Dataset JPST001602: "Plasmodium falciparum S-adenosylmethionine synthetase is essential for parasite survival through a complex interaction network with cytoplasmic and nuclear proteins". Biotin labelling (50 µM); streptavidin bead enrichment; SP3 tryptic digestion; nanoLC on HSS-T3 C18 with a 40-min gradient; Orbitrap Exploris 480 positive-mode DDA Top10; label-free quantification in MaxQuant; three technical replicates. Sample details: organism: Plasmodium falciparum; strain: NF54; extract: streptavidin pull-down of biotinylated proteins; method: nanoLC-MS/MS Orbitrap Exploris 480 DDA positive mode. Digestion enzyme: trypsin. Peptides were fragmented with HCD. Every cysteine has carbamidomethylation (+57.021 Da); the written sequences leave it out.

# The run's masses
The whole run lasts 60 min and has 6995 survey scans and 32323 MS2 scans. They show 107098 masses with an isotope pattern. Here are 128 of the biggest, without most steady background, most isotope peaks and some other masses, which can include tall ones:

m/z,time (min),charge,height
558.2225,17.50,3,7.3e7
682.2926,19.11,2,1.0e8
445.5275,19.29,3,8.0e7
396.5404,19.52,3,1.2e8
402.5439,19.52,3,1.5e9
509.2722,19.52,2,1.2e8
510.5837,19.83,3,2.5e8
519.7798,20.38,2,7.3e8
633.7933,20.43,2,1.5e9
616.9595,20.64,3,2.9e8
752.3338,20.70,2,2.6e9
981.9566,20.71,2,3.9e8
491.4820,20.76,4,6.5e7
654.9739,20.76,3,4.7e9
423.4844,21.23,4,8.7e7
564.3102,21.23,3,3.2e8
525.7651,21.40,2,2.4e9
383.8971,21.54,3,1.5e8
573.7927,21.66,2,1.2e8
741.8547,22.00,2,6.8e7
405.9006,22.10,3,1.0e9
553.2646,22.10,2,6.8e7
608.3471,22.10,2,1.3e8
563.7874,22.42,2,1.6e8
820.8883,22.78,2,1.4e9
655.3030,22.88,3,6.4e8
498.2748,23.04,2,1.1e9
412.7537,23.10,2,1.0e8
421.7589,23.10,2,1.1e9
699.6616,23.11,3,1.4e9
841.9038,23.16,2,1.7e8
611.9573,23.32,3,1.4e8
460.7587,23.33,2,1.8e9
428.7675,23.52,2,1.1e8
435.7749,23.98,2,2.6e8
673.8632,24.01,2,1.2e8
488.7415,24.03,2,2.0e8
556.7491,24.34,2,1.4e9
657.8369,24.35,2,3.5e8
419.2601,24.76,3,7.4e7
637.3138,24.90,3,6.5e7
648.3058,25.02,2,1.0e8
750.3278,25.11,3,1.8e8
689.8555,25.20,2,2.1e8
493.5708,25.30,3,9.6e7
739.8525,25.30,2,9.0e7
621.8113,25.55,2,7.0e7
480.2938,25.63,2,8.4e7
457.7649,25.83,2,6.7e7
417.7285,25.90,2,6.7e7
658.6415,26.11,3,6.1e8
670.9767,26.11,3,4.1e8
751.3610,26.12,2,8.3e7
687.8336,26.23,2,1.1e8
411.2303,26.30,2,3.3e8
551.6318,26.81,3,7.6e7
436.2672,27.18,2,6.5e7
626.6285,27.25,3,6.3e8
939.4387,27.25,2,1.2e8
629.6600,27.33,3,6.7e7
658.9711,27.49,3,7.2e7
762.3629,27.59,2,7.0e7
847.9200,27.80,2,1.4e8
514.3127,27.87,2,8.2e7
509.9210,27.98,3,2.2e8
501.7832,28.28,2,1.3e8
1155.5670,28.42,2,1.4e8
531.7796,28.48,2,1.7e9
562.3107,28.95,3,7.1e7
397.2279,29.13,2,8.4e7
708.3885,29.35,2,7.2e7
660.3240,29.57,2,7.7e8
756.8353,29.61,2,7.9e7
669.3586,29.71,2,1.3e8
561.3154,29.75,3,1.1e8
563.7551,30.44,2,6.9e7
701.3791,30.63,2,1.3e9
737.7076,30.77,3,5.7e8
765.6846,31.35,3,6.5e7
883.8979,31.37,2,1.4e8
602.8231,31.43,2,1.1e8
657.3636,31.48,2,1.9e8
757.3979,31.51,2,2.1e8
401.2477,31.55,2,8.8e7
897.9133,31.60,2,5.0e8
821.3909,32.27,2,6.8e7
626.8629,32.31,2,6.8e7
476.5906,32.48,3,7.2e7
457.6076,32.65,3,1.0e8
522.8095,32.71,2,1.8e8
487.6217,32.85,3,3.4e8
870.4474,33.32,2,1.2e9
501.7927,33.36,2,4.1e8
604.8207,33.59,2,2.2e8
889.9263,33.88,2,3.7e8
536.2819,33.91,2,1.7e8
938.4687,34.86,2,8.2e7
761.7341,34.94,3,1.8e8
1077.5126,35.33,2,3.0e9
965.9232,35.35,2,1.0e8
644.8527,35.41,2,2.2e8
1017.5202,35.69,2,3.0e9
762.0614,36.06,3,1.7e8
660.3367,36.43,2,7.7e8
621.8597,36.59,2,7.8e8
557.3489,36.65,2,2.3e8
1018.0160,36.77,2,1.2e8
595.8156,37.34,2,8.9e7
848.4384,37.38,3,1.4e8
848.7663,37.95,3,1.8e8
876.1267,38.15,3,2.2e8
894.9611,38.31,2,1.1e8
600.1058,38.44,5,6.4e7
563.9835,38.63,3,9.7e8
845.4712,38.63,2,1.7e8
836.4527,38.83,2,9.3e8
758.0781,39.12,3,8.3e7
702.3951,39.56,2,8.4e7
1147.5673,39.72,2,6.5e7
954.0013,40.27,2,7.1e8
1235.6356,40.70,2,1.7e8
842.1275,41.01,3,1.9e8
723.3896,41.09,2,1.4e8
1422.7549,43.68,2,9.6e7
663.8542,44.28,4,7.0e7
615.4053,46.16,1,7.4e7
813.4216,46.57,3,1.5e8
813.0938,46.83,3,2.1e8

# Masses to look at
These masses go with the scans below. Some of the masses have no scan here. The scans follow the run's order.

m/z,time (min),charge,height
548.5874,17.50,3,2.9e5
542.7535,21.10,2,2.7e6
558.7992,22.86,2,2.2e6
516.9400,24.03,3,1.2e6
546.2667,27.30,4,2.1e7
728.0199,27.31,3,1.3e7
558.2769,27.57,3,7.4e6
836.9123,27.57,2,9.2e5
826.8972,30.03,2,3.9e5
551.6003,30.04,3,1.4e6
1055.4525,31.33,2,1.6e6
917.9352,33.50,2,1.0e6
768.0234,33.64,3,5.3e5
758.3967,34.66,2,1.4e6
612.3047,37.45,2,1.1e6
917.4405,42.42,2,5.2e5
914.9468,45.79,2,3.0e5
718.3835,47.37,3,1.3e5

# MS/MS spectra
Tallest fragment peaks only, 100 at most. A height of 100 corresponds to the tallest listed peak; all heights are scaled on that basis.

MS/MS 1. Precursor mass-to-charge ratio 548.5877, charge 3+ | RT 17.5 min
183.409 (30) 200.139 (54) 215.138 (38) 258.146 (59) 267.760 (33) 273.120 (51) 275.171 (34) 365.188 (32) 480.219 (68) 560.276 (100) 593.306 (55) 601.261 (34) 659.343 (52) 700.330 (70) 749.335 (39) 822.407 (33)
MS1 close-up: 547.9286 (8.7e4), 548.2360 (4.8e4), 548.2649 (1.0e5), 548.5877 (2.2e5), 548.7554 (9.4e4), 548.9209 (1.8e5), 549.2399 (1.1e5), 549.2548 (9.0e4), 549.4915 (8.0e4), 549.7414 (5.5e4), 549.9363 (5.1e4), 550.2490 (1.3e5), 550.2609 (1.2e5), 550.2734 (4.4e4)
Interpretation: NLHDLSTNNNMDQK (90%)
Assigned peaks: 200.139 = a(2), 258.146 = y(2)-NH3, 275.171 = y(2), 365.188 = b(3), 480.219 = b(4), 593.306 = b(5), 749.335 = y(6)

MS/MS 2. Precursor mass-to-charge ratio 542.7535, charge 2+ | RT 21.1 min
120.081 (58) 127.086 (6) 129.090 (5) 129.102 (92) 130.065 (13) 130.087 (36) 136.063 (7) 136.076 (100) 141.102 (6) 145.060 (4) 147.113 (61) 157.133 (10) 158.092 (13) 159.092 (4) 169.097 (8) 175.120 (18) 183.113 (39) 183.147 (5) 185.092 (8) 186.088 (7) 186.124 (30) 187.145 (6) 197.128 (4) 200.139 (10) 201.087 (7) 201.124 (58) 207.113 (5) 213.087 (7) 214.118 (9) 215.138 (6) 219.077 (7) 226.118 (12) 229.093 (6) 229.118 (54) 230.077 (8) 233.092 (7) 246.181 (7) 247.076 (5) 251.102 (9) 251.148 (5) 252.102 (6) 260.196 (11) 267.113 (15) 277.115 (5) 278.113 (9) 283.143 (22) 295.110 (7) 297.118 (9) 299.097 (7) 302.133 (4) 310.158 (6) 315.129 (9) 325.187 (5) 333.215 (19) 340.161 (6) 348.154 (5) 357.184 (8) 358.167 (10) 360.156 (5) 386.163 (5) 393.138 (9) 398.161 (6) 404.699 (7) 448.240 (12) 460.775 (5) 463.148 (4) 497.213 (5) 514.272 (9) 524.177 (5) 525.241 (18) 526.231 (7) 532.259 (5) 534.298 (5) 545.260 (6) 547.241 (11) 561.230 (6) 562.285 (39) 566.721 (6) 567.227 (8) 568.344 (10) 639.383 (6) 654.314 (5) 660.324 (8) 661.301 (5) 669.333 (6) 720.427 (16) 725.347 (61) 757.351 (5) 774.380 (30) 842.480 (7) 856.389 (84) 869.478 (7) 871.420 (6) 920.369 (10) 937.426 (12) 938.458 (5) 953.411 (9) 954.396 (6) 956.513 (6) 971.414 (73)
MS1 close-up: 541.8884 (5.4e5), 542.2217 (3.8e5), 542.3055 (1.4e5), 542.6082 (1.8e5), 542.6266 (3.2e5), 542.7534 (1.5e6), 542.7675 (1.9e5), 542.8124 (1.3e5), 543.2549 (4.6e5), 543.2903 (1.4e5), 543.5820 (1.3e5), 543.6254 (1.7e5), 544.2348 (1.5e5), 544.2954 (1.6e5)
Interpretation: LDMYNDSVK (99%)
Assigned peaks: 129.102 = y(1)-H2O, 130.087 = y(1)-NH3, 136.076 = imm. Y, 147.113 = y(1), 201.124 = a(2), 229.118 = b(2), 230.077 = internal ND, 246.181 = y(2), 247.076 = internal DM, 278.113 = internal YN, 295.110 = internal MY, 302.133 = internal DSV, 333.215 = y(3), 360.156 = b(3), 393.138 = internal YND, 448.240 = y(4), 524.177 = internal DMYN, 545.260 = y(5)-NH3, 562.285 = y(5), 725.347 = y(6), 856.389 = y(7), 953.411 = y(8)-H2O, 954.396 = y(8)-NH3, 971.414 = y(8)

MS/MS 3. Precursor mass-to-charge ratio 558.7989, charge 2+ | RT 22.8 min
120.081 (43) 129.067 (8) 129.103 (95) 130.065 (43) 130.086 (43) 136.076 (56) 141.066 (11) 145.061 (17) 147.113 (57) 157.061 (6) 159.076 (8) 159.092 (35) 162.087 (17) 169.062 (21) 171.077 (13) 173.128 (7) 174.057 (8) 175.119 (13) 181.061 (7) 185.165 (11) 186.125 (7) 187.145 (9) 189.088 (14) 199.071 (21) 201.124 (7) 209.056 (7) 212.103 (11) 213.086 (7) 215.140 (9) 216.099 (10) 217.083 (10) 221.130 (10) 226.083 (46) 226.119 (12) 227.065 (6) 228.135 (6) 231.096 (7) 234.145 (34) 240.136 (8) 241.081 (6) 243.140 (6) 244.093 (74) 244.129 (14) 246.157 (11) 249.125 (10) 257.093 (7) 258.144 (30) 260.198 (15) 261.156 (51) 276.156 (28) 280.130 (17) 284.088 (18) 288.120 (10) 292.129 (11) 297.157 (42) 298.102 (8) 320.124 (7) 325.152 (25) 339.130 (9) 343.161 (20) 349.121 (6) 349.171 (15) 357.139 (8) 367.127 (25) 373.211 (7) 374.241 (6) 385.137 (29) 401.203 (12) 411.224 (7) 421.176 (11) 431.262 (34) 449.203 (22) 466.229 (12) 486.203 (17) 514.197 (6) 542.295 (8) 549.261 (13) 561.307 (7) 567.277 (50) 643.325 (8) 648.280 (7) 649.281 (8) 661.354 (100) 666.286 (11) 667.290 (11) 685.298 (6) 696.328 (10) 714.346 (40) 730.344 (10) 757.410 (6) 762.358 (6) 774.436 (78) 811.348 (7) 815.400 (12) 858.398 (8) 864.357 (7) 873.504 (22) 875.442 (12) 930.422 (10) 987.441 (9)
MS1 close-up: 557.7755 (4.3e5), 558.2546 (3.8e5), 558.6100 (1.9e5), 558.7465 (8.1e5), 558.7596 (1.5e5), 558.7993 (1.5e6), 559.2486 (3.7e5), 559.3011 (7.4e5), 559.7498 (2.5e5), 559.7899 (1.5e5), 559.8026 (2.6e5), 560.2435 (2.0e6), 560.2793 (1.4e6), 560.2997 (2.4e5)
Interpretation: ENVLTEGINK (99%)
Assigned peaks: 129.103 = y(1)-H2O, 130.086 = y(1)-NH3, 147.113 = y(1), 216.099 = a(2), 226.083 = b(2)-H2O, 227.065 = b(2)-NH3, 244.093 = b(2), 244.129 = y(2)-NH3, 261.156 = y(2), 288.120 = internal TEG, 325.152 = b(3)-H2O, 343.161 = b(3), 374.241 = y(3), 401.203 = internal LTEG, 431.262 = y(4), 542.295 = y(5)-H2O, 661.354 = y(6), 757.410 = y(7)-NH3, 774.436 = y(7), 873.504 = y(8)

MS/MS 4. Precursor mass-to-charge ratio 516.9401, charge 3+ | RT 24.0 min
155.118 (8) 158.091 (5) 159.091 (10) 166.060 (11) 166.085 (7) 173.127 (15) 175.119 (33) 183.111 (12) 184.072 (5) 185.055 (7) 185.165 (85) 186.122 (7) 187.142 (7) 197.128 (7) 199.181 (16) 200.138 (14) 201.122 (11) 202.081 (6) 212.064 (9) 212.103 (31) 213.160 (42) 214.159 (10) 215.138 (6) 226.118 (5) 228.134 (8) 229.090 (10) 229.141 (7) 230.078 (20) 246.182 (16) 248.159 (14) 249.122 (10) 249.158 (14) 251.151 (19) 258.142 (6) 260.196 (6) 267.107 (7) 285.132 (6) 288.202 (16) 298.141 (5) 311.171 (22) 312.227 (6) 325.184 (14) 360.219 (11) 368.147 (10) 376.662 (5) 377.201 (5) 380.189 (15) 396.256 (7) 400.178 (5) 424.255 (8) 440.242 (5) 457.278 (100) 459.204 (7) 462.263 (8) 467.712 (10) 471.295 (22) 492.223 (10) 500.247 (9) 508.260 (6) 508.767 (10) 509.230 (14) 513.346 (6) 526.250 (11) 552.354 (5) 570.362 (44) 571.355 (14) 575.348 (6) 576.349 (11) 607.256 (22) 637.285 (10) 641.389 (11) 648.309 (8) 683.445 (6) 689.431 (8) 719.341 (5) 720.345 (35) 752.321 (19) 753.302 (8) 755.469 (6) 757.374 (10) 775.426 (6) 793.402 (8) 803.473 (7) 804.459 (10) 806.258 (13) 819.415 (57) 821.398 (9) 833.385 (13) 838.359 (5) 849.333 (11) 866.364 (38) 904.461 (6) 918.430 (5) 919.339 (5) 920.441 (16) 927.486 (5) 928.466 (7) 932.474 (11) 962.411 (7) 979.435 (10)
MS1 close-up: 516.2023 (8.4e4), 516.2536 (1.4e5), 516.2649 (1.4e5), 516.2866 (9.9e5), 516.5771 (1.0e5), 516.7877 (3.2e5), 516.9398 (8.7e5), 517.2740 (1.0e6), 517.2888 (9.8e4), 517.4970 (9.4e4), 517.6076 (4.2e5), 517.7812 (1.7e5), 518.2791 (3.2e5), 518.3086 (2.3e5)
Interpretation: IHEEQDNILPNVK (99%)
Assigned peaks: 229.141 = y(4)++, 246.182 = y(2), 251.151 = b(2), 311.171 = internal PNV, 325.184 = internal LPN, 360.219 = y(3), 368.147 = b(6)-NH3++, 376.662 = b(6)++, 380.189 = b(3), 424.255 = internal LPNV, 440.242 = y(4)-NH3, 457.278 = y(4), 509.230 = b(4), 570.362 = y(5), 637.285 = b(5), 683.445 = y(6), 752.321 = b(6), 849.333 = b(7)-NH3, 866.364 = b(7), 962.411 = b(8)-NH3, 979.435 = b(8)

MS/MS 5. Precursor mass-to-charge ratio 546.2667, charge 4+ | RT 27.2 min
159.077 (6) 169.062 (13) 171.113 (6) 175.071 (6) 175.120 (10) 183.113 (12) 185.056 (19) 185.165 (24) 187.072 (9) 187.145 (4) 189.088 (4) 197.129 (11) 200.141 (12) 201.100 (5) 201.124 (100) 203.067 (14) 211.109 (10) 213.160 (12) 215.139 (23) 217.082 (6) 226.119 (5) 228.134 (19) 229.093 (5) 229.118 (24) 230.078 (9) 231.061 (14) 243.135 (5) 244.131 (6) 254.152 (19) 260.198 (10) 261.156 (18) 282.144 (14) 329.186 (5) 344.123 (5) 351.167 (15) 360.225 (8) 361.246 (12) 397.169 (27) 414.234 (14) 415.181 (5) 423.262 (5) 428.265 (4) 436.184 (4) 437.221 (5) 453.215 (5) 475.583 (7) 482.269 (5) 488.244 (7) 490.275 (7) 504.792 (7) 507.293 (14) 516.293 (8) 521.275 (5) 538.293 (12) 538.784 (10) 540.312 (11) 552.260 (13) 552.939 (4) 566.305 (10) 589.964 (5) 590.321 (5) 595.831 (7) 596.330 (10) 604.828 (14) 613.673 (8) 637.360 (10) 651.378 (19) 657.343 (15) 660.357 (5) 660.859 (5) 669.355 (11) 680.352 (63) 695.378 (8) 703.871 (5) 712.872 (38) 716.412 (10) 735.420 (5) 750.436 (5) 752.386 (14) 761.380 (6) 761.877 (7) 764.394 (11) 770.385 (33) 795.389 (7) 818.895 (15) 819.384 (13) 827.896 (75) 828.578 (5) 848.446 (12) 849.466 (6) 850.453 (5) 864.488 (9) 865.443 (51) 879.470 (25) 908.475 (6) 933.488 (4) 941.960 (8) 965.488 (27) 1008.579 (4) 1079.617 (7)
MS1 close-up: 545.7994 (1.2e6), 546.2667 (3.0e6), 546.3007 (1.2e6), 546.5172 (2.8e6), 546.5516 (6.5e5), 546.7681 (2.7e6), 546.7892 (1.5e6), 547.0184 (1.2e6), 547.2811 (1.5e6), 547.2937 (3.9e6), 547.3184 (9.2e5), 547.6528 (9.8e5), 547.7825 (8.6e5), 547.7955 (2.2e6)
Interpretation: EGLDIDDSEEAKKDFETLK (99%)
Assigned peaks: 159.077 = a(2), 169.062 = b(2)-H2O, 187.072 = b(2), 260.198 = y(2), 282.144 = b(3)-H2O, 329.186 = internal EAK, 361.246 = y(3), 415.181 = b(4), 475.583 = y(12)+++, 504.792 = y(8)++, 540.312 = y(9)++, 589.964 = y(15)+++, 595.831 = y(10)-H2O++, 596.330 = y(10)-H2O++ 13C, 604.828 = y(10)++, 637.360 = y(5), 669.355 = y(11)++, 703.871 = y(12)-H2O++, 712.872 = y(12)++, 752.386 = y(6), 761.380 = y(13)-H2O++, 761.877 = y(13)-NH3++, 770.385 = y(13)++, 818.895 = y(14)-H2O++, 819.384 = y(14)-NH3++, 827.896 = y(14)++, 941.960 = y(16)++, 1008.579 = y(8), 1079.617 = y(9)

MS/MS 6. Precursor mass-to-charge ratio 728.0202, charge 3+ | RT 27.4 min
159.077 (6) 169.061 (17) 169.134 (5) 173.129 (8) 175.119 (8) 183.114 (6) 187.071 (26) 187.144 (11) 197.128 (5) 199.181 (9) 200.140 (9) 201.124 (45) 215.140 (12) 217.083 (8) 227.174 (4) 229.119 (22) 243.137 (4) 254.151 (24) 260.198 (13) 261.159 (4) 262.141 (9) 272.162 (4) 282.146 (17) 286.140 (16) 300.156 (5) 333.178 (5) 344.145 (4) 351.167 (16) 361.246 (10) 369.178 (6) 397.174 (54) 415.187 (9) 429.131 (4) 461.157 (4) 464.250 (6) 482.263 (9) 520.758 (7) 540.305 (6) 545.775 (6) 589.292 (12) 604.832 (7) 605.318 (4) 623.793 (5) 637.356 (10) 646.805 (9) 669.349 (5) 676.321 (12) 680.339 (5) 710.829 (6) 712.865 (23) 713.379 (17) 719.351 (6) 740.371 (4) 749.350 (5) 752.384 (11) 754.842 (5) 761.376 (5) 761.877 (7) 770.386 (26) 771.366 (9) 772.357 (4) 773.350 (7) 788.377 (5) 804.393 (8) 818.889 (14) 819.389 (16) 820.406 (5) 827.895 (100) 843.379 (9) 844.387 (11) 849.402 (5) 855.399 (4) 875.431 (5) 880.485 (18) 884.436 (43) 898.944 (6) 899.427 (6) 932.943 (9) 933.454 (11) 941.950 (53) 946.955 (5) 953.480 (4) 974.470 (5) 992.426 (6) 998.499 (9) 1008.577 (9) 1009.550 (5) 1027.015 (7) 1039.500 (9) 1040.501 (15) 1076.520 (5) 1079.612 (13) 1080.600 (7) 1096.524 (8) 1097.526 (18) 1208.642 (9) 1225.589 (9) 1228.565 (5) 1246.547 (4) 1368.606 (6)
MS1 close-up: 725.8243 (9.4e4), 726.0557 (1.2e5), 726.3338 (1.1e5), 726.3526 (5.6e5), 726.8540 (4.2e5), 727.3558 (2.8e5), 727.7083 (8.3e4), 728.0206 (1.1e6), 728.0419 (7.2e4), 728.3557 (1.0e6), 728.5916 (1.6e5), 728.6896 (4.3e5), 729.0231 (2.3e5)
Same neutral mass as scan 5, at another charge and at about the same time. Recurring here: scan 5's y(9), y(9)++, y(10)++, y(11)++, y(12)++, y(13)++, y(14)++ and y(16)++.
Interpretation: EGLDIDDSEEAKKDFETLK (99%)
Assigned peaks: 159.077 = a(2), 169.061 = b(2)-H2O, 187.071 = b(2), 187.144 = internal TL-CO, 197.128 = internal TL-H2O, 200.140 = internal AK, 201.124 = internal LD-CO, 215.140 = internal TL, 217.083 = internal SE, 229.119 = internal LD, 260.198 = y(2), 272.162 = a(3), 282.146 = b(3)-H2O, 286.140 = internal GLD, 300.156 = b(3), 344.145 = internal DID, 361.246 = y(3), 397.174 = b(4)-H2O, 415.187 = b(4), 540.305 = y(9)++, 604.832 = y(10)++, 637.356 = y(5), 669.349 = y(11)++, 712.865 = y(12)++, 752.384 = y(6), 761.376 = y(13)-H2O++, 761.877 = y(13)-NH3++, 770.386 = y(13)++, 773.350 = b(14)++, 818.889 = y(14)-H2O++, 819.389 = y(14)-NH3++, 827.895 = y(14)++, 875.431 = y(15)-H2O++, 880.485 = y(7), 884.436 = y(15)++, 932.943 = y(16)-H2O++, 941.950 = y(16)++, 998.499 = y(17)++, 1008.577 = y(8), 1027.015 = y(18)++, 1079.612 = y(9), 1208.642 = y(10)

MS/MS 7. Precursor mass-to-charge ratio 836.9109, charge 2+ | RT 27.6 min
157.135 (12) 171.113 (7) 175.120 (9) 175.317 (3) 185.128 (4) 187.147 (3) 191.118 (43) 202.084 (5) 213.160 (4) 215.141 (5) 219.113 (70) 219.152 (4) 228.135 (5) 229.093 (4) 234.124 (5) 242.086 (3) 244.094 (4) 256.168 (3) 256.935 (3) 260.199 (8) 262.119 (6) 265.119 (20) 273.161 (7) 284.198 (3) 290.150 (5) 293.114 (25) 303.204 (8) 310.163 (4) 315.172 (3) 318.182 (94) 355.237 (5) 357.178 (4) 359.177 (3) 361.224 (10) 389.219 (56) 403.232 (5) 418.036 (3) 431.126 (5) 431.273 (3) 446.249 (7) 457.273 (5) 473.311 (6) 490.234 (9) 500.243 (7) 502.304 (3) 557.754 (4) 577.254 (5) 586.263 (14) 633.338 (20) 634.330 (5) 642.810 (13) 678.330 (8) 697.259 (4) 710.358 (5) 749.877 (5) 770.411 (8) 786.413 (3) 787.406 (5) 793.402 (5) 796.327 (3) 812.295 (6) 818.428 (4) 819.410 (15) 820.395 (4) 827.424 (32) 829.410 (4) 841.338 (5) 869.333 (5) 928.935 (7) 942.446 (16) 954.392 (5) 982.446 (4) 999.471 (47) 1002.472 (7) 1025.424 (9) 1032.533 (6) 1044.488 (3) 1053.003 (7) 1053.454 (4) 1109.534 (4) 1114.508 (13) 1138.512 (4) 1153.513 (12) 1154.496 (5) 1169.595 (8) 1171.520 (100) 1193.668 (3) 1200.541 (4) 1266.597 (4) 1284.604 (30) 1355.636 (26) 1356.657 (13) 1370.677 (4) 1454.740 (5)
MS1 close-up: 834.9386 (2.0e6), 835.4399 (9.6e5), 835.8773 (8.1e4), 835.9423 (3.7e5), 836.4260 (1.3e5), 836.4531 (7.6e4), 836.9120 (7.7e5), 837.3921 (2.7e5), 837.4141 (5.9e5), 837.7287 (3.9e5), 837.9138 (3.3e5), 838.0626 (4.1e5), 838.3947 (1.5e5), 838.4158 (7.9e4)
Interpretation: AFVAIGDGN(deam)GHCGLGVK (99%)
Assigned peaks: 157.135 = internal AI-CO, 171.113 = internal VA, 185.128 = internal AI, 191.118 = a(2), 219.113 = b(2), 228.135 = internal GLG, 284.198 = internal VAI, 303.204 = y(3), 318.182 = b(3), 357.178 = internal AIGD, 361.224 = a(4), 389.219 = b(4), 473.311 = y(5), 500.243 = y(10)++, 502.304 = b(5), 557.754 = y(11)++, 577.254 = y(12)-H2O++, 586.263 = y(12)++, 633.338 = y(6), 642.810 = y(13)++, 678.330 = y(14)++, 770.411 = y(7), 827.424 = y(8), 942.446 = y(9), 982.446 = y(10)-NH3, 999.471 = y(10), 1114.508 = y(11), 1153.513 = y(12)-H2O, 1154.496 = y(12)-NH3, 1171.520 = y(12), 1266.597 = y(13)-H2O, 1284.604 = y(13), 1355.636 = y(14)

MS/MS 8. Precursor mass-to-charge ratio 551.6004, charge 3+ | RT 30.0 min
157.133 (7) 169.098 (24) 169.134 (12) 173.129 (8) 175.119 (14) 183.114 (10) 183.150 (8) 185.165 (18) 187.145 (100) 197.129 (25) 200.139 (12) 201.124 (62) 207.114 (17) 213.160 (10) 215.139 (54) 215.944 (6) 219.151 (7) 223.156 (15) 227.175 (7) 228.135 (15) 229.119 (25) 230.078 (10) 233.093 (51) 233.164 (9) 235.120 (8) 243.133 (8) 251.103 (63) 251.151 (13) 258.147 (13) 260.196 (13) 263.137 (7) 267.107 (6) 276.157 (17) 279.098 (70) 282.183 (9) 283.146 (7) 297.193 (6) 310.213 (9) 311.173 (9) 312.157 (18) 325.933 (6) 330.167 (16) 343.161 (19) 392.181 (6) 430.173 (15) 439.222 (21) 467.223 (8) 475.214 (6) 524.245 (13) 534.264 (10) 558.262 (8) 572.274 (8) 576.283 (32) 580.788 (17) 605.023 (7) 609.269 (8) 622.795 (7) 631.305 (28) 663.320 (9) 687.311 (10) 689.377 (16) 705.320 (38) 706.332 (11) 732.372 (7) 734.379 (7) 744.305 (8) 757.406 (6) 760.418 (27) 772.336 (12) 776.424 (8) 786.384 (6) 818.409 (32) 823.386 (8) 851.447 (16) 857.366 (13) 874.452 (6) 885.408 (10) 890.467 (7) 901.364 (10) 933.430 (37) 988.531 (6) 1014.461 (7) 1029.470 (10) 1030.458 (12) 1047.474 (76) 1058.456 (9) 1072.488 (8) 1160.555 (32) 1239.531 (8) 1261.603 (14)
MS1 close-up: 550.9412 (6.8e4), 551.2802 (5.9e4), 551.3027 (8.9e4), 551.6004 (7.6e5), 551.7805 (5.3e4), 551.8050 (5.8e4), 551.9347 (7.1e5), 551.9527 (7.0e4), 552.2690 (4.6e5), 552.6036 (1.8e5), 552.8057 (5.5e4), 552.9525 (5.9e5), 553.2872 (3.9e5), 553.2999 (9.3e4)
Interpretation: YDLTLNDIEHYEK (99%)
Assigned peaks: 251.103 = a(2), 258.147 = y(2)-H2O, 276.157 = y(2), 279.098 = b(2), 312.157 = internal DLT-H2O, 330.167 = internal DLT, 343.161 = internal LND, 392.181 = b(3), 430.173 = internal EHY, 439.222 = y(3), 467.223 = y(7)++, 475.214 = b(4)-H2O, 524.245 = y(8)++, 558.262 = y(4)-H2O, 572.274 = y(9)-NH3++, 576.283 = y(4), 580.788 = y(9)++, 622.795 = y(10)-NH3++, 631.305 = y(10)++, 687.311 = y(5)-H2O, 705.320 = y(5), 818.409 = y(6), 933.430 = y(7), 1029.470 = y(8)-H2O, 1030.458 = y(8)-NH3, 1047.474 = y(8), 1160.555 = y(9), 1261.603 = y(10)

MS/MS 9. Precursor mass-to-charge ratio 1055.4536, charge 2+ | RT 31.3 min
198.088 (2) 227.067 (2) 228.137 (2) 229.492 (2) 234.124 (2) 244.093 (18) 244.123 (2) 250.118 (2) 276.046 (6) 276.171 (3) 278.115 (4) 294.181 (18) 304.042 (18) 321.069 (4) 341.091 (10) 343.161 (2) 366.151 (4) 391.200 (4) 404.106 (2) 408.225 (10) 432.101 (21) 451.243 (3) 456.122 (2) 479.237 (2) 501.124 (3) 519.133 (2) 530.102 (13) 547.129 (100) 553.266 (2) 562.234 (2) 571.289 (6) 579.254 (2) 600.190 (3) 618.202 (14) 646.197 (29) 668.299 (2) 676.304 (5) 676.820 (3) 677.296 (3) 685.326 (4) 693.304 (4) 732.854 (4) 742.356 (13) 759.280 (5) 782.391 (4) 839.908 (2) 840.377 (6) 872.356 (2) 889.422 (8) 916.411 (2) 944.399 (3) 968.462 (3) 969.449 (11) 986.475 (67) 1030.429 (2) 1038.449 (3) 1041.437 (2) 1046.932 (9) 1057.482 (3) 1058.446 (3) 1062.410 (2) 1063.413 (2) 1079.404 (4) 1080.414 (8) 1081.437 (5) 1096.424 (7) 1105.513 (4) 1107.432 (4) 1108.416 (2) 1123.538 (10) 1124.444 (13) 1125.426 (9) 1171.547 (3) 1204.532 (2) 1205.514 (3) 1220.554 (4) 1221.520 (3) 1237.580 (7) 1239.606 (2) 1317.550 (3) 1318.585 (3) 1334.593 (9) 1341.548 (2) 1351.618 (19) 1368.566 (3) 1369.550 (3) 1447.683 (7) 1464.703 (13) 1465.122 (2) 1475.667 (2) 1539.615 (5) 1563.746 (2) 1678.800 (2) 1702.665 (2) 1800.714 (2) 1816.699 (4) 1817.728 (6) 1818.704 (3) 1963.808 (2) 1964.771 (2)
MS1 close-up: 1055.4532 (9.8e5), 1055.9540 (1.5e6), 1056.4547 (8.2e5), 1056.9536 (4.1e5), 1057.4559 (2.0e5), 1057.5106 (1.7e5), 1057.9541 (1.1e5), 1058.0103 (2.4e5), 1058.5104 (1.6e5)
Interpretation: CCQ(-nh3)DVINNHPFGNYNFK (90%)
Assigned peaks: 227.067 = internal Q(-nh3)D, 228.137 = internal IN, 250.118 = internal NY-CO, 276.171 = y(2)-H2O, 278.115 = internal NY, 294.181 = y(2), 321.069 = b(2), 366.151 = internal NNH, 391.200 = y(3)-NH3, 404.106 = a(3), 408.225 = y(3), 432.101 = b(3), 479.237 = internal INNH, 519.133 = a(4), 530.102 = b(4)-NH3, 547.129 = b(4), 571.289 = y(4), 579.254 = internal PFGNY, 618.202 = a(5), 646.197 = b(5), 668.299 = y(5)-NH3, 685.326 = y(5), 693.304 = internal PFGNYN, 732.854 = y(12)++, 742.356 = y(6), 759.280 = b(6), 782.391 = y(13)++, 839.908 = y(14)++, 889.422 = y(7), 969.449 = y(8)-NH3, 986.475 = y(8), 1046.932 = precursor-NH3++, 1123.538 = y(9), 1220.554 = y(10)-NH3, 1237.580 = y(10), 1334.593 = y(11)-NH3, 1351.618 = y(11), 1447.683 = y(12)-NH3, 1464.703 = y(12), 1539.615 = b(13), 1678.800 = y(14), 1702.665 = b(14), 1816.699 = b(15), 1963.808 = b(16)

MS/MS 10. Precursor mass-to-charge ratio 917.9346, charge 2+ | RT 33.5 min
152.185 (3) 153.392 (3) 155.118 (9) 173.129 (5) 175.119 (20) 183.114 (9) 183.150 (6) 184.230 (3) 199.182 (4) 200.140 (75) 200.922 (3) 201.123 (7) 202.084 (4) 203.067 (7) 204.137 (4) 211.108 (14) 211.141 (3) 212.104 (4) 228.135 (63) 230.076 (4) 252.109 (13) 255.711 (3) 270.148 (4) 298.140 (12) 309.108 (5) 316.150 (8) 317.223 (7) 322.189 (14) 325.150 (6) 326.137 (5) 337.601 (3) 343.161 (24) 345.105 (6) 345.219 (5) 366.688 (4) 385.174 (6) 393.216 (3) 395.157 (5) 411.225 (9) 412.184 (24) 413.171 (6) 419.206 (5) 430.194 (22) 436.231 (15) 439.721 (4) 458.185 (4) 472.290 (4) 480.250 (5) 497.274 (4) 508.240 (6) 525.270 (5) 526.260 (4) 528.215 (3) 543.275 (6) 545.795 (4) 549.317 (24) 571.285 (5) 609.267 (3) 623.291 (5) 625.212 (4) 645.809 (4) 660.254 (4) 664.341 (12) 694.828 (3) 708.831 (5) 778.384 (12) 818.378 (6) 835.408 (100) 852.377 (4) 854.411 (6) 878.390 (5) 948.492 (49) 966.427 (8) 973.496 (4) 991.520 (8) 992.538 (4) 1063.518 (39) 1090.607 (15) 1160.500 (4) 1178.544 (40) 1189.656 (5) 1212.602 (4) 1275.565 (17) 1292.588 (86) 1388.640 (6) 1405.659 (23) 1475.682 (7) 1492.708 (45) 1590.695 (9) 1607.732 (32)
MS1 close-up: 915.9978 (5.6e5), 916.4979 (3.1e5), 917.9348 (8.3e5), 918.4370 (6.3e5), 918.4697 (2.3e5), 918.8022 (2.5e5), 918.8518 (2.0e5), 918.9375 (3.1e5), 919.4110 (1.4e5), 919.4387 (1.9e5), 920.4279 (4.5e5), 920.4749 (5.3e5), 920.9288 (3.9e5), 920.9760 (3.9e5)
Interpretation: NLDSLNDDIGNDLNFR (99%)
Assigned peaks: 173.129 = internal SL-CO, 175.119 = y(1), 183.114 = internal SL-H2O, 200.140 = a(2), 201.123 = internal SL, 202.084 = internal ND-CO, 203.067 = internal DS, 211.108 = b(2)-NH3, 228.135 = b(2), 230.076 = internal ND, 298.140 = internal LDS-H2O, 316.150 = internal LDS, 322.189 = y(2), 325.150 = b(3)-H2O, 326.137 = b(3)-NH3, 343.161 = b(3), 345.105 = internal NDD, 412.184 = b(4)-H2O, 413.171 = b(4)-NH3, 419.206 = y(3)-NH3, 430.194 = b(4), 436.231 = y(3), 525.270 = b(5)-H2O, 543.275 = b(5), 549.317 = y(4), 664.341 = y(5), 694.828 = y(12)-NH3++, 778.384 = y(6), 818.378 = y(7)-NH3, 835.408 = y(7), 948.492 = y(8), 1063.518 = y(9), 1178.544 = y(10), 1275.565 = y(11)-NH3, 1292.588 = y(11), 1388.640 = y(12)-NH3, 1475.682 = y(13)-NH3, 1492.708 = y(13), 1590.695 = y(14)-NH3, 1607.732 = y(14)

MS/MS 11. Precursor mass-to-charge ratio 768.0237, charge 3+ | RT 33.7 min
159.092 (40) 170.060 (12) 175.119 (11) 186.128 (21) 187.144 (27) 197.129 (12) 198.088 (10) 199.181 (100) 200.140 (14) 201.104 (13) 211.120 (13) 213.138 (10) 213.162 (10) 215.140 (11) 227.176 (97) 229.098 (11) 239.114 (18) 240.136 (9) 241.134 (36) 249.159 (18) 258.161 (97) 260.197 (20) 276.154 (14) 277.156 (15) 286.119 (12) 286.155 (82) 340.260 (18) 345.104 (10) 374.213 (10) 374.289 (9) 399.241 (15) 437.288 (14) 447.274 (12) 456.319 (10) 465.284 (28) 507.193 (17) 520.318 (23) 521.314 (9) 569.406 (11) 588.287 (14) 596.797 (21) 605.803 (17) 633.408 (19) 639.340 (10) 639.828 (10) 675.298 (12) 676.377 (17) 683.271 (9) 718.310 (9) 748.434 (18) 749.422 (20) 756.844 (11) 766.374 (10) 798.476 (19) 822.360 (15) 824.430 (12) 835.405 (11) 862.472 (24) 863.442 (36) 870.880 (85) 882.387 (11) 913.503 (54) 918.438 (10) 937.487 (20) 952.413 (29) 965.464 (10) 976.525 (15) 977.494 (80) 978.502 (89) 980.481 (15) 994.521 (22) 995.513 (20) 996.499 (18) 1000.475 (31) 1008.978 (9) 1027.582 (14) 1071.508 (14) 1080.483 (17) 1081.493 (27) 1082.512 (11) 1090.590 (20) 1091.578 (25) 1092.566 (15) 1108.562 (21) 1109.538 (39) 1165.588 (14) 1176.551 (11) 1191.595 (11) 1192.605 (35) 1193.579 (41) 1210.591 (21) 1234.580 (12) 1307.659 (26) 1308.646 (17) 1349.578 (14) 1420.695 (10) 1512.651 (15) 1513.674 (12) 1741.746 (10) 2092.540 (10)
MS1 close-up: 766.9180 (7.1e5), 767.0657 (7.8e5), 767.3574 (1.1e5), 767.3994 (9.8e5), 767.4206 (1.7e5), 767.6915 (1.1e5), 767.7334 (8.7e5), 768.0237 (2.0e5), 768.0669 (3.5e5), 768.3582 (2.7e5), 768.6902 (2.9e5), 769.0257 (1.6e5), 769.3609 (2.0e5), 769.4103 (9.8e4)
Interpretation: WVIYPMYDYAHGQSDSIEK (99%)
Assigned peaks: 159.092 = imm. W, 258.161 = a(2), 276.154 = y(2), 286.155 = b(2), 399.241 = b(3), 507.193 = internal PMYD, 675.298 = y(12)++, 756.844 = y(13)++, 822.360 = y(14)++, 870.880 = y(15)++, 952.413 = y(16)++, 1000.475 = y(9), 1071.508 = y(10), 1234.580 = y(11), 1349.578 = y(12), 1512.651 = y(13)
Looks chimeric with: IITHPNFNGNTLDNDIM(ox)LIK, charge 3, m/z 767.07; its peaks: 227.176 = b(2), 260.197 = y(2), 465.284 = b(4), 520.318 = y(4), 676.377 = b(6), 862.472 = y(7), 937.487 = b(8), 977.494 = y(8), 1090.590 = y(9), 1108.562 = b(10)

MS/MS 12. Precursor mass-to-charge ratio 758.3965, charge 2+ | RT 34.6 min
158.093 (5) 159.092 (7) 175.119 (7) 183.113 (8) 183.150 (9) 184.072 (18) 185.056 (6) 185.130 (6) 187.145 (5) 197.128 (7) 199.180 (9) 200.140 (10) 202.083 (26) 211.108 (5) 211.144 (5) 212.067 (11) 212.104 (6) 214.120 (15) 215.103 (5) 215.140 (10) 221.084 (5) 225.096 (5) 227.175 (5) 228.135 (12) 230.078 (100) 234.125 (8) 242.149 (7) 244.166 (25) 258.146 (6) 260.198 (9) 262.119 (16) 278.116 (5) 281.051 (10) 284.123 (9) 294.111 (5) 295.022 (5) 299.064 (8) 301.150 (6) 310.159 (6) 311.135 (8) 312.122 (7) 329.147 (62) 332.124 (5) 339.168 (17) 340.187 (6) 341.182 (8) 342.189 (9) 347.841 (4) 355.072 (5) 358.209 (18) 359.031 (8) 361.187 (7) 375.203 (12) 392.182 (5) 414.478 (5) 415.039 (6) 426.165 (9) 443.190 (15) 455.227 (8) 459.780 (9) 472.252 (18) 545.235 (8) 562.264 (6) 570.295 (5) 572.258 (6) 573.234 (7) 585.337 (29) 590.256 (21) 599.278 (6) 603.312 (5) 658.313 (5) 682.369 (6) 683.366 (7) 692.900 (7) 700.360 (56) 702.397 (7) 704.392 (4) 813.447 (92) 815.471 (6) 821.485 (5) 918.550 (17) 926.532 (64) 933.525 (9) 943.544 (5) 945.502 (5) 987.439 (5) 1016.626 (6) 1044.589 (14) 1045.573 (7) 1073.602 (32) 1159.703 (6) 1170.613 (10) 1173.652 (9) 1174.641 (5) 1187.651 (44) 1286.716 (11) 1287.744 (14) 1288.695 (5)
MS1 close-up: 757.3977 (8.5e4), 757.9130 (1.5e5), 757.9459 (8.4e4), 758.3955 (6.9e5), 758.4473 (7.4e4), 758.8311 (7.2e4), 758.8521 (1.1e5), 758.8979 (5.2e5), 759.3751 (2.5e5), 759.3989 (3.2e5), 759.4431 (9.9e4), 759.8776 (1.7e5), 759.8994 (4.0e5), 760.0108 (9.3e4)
Interpretation: NDVNFIIDLNNPK (99%)
Assigned peaks: 199.180 = internal II-CO, 200.140 = internal LN-CO, 202.083 = a(2), 212.067 = b(2)-H2O, 212.104 = internal NP, 214.120 = internal VN, 215.103 = internal DV, 227.175 = internal II, 228.135 = internal LN, 230.078 = b(2), 234.125 = internal NF-CO, 244.166 = y(2), 262.119 = internal NF, 301.150 = a(3), 311.135 = b(3)-H2O, 312.122 = b(3)-NH3, 329.147 = b(3), 341.182 = y(3)-NH3, 358.209 = y(3), 361.187 = internal VNF, 375.203 = internal NFI, 426.165 = b(4)-NH3, 443.190 = b(4), 455.227 = y(4)-NH3, 472.252 = y(4), 562.264 = a(5), 573.234 = b(5)-NH3, 585.337 = y(5), 590.256 = b(5), 700.360 = y(6), 813.447 = y(7), 926.532 = y(8), 1073.602 = y(9), 1170.613 = y(10)-NH3, 1187.651 = y(10), 1286.716 = y(11)

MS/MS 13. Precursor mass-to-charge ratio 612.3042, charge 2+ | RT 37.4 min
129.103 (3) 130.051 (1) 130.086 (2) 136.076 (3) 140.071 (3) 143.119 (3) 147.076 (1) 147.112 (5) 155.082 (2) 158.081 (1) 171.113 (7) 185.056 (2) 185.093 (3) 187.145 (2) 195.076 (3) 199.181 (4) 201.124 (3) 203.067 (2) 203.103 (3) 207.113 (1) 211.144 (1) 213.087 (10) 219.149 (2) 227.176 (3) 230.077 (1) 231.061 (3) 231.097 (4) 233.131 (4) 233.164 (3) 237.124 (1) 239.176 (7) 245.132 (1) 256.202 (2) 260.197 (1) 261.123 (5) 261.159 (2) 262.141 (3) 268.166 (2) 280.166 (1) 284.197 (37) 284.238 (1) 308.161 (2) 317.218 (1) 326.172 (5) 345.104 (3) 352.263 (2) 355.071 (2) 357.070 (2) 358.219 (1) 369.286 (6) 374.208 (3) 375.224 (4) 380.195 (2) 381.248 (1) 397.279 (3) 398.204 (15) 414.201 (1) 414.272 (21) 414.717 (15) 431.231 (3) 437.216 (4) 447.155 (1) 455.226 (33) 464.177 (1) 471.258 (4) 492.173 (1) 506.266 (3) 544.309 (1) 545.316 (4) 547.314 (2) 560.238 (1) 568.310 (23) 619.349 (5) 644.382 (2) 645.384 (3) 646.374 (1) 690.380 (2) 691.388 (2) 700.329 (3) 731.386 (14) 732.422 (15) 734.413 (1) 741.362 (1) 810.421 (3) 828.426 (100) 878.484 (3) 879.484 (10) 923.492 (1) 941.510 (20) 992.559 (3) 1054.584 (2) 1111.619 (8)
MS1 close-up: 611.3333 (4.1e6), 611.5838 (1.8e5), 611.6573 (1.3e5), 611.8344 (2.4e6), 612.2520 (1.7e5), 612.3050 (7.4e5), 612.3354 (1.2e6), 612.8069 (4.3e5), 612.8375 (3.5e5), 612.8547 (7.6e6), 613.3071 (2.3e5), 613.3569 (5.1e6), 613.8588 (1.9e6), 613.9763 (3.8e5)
Interpretation: DDNFILMLDK (90%)
Assigned peaks: 129.103 = y(1)-H2O, 130.086 = y(1)-NH3, 147.112 = y(1), 203.067 = a(2), 231.061 = b(2), 262.141 = y(2), 345.104 = b(3), 375.224 = y(3), 464.177 = a(4), 492.173 = b(4), 506.266 = y(4), 619.349 = y(5), 700.329 = b(6)-H2O
Looks chimeric with: ETLFSVMPGLK, charge 2, m/z 611.33; its peaks: 231.097 = b(2), 260.197 = y(2), 317.218 = y(3), 414.272 = y(4), 545.316 = y(5), 644.382 = y(6), 878.484 = y(8)

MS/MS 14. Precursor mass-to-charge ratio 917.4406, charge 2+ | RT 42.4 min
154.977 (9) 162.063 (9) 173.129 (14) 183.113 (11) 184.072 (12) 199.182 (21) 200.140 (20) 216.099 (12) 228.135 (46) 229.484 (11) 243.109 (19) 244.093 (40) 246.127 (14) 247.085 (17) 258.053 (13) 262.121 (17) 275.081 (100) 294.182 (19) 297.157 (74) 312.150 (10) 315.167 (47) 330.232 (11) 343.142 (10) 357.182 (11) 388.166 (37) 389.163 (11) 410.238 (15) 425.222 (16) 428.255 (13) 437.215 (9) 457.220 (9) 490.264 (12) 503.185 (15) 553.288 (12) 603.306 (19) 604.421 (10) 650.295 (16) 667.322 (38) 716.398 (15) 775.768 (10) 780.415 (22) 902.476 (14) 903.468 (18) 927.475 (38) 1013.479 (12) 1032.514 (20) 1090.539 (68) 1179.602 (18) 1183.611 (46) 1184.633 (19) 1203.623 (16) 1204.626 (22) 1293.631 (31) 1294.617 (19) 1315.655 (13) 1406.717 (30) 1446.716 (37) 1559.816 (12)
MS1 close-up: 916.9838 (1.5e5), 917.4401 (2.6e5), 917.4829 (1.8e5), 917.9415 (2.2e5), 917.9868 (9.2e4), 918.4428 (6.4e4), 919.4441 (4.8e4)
Interpretation: NCIDQIYFLNQMFK (99%)
Assigned peaks: 247.085 = a(2), 258.053 = b(2)-NH3, 275.081 = b(2), 294.182 = y(2), 388.166 = b(3), 425.222 = y(3), 503.185 = b(4), 553.288 = y(4), 650.295 = y(5)-NH3, 667.322 = y(5), 780.415 = y(6), 927.475 = y(7), 1090.539 = y(8), 1203.623 = y(9), 1204.626 = y(9) 13C, 1446.716 = y(11), 1559.816 = y(12)
Looks chimeric with: LNSIINFEWINNDLK, charge 2, m/z 916.98; its peaks: 228.135 = b(2), 315.167 = b(3), 603.306 = y(5), 716.398 = y(6), 902.476 = y(7)

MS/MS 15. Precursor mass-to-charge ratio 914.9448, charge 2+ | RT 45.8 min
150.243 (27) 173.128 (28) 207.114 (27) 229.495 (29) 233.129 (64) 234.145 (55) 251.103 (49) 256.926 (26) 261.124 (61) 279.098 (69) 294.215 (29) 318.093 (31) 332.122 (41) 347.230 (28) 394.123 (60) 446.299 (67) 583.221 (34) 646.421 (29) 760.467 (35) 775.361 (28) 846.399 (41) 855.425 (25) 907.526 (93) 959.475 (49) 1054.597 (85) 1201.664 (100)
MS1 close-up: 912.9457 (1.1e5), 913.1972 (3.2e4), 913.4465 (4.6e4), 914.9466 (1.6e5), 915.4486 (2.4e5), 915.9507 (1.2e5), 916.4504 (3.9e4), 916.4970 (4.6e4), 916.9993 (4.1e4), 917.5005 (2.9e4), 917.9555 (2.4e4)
Interpretation: YDDSFFFFNSIVLSK (99%)
Assigned peaks: 234.145 = y(2), 251.103 = a(2), 279.098 = b(2), 318.093 = internal DDS, 347.230 = y(3), 394.123 = b(3), 446.299 = y(4), 646.421 = y(6), 907.526 = y(8), 1054.597 = y(9), 1201.664 = y(10)

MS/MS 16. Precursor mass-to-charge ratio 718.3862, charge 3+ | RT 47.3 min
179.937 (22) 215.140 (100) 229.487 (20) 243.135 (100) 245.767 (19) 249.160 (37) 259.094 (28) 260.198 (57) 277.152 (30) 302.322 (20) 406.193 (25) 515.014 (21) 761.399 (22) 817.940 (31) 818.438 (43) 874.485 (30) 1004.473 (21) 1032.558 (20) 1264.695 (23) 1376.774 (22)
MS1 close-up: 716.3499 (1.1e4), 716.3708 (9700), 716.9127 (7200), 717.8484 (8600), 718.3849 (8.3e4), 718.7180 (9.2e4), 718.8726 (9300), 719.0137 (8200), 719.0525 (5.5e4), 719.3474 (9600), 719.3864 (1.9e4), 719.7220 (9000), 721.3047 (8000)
Interpretation: LEYIEELFELIKEEDIK (90%)
Assigned peaks: 215.140 = a(2), 243.135 = b(2), 259.094 = internal EE, 260.198 = y(2), 406.193 = b(3), 761.399 = y(6), 817.940 = y(13)++, 818.438 = y(13)++ 13C, 874.485 = y(7), 1376.774 = y(11)

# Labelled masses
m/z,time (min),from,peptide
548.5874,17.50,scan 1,NLHDLSTNNNMDQK
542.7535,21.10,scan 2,LDMYNDSVK
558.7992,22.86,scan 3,ENVLTEGINK
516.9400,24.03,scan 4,IHEEQDNILPNVK
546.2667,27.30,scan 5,EGLDIDDSEEAKKDFETLK
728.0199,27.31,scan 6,EGLDIDDSEEAKKDFETLK
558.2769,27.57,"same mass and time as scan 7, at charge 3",AFVAIGDGN(deam)GHCGLGVK
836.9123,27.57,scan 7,AFVAIGDGN(deam)GHCGLGVK
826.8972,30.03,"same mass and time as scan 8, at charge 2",YDLTLNDIEHYEK
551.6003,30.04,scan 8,YDLTLNDIEHYEK
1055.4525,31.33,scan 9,CCQ(-nh3)DVINNHPFGNYNFK
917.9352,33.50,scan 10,NLDSLNDDIGNDLNFR
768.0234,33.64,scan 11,WVIYPMYDYAHGQSDSIEK
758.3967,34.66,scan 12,NDVNFIIDLNNPK
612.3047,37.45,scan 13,DDNFILMLDK
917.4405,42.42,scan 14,NCIDQIYFLNQMFK
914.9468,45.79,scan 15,YDDSFFFFNSIVLSK
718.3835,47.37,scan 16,LEYIEELFELIKEEDIK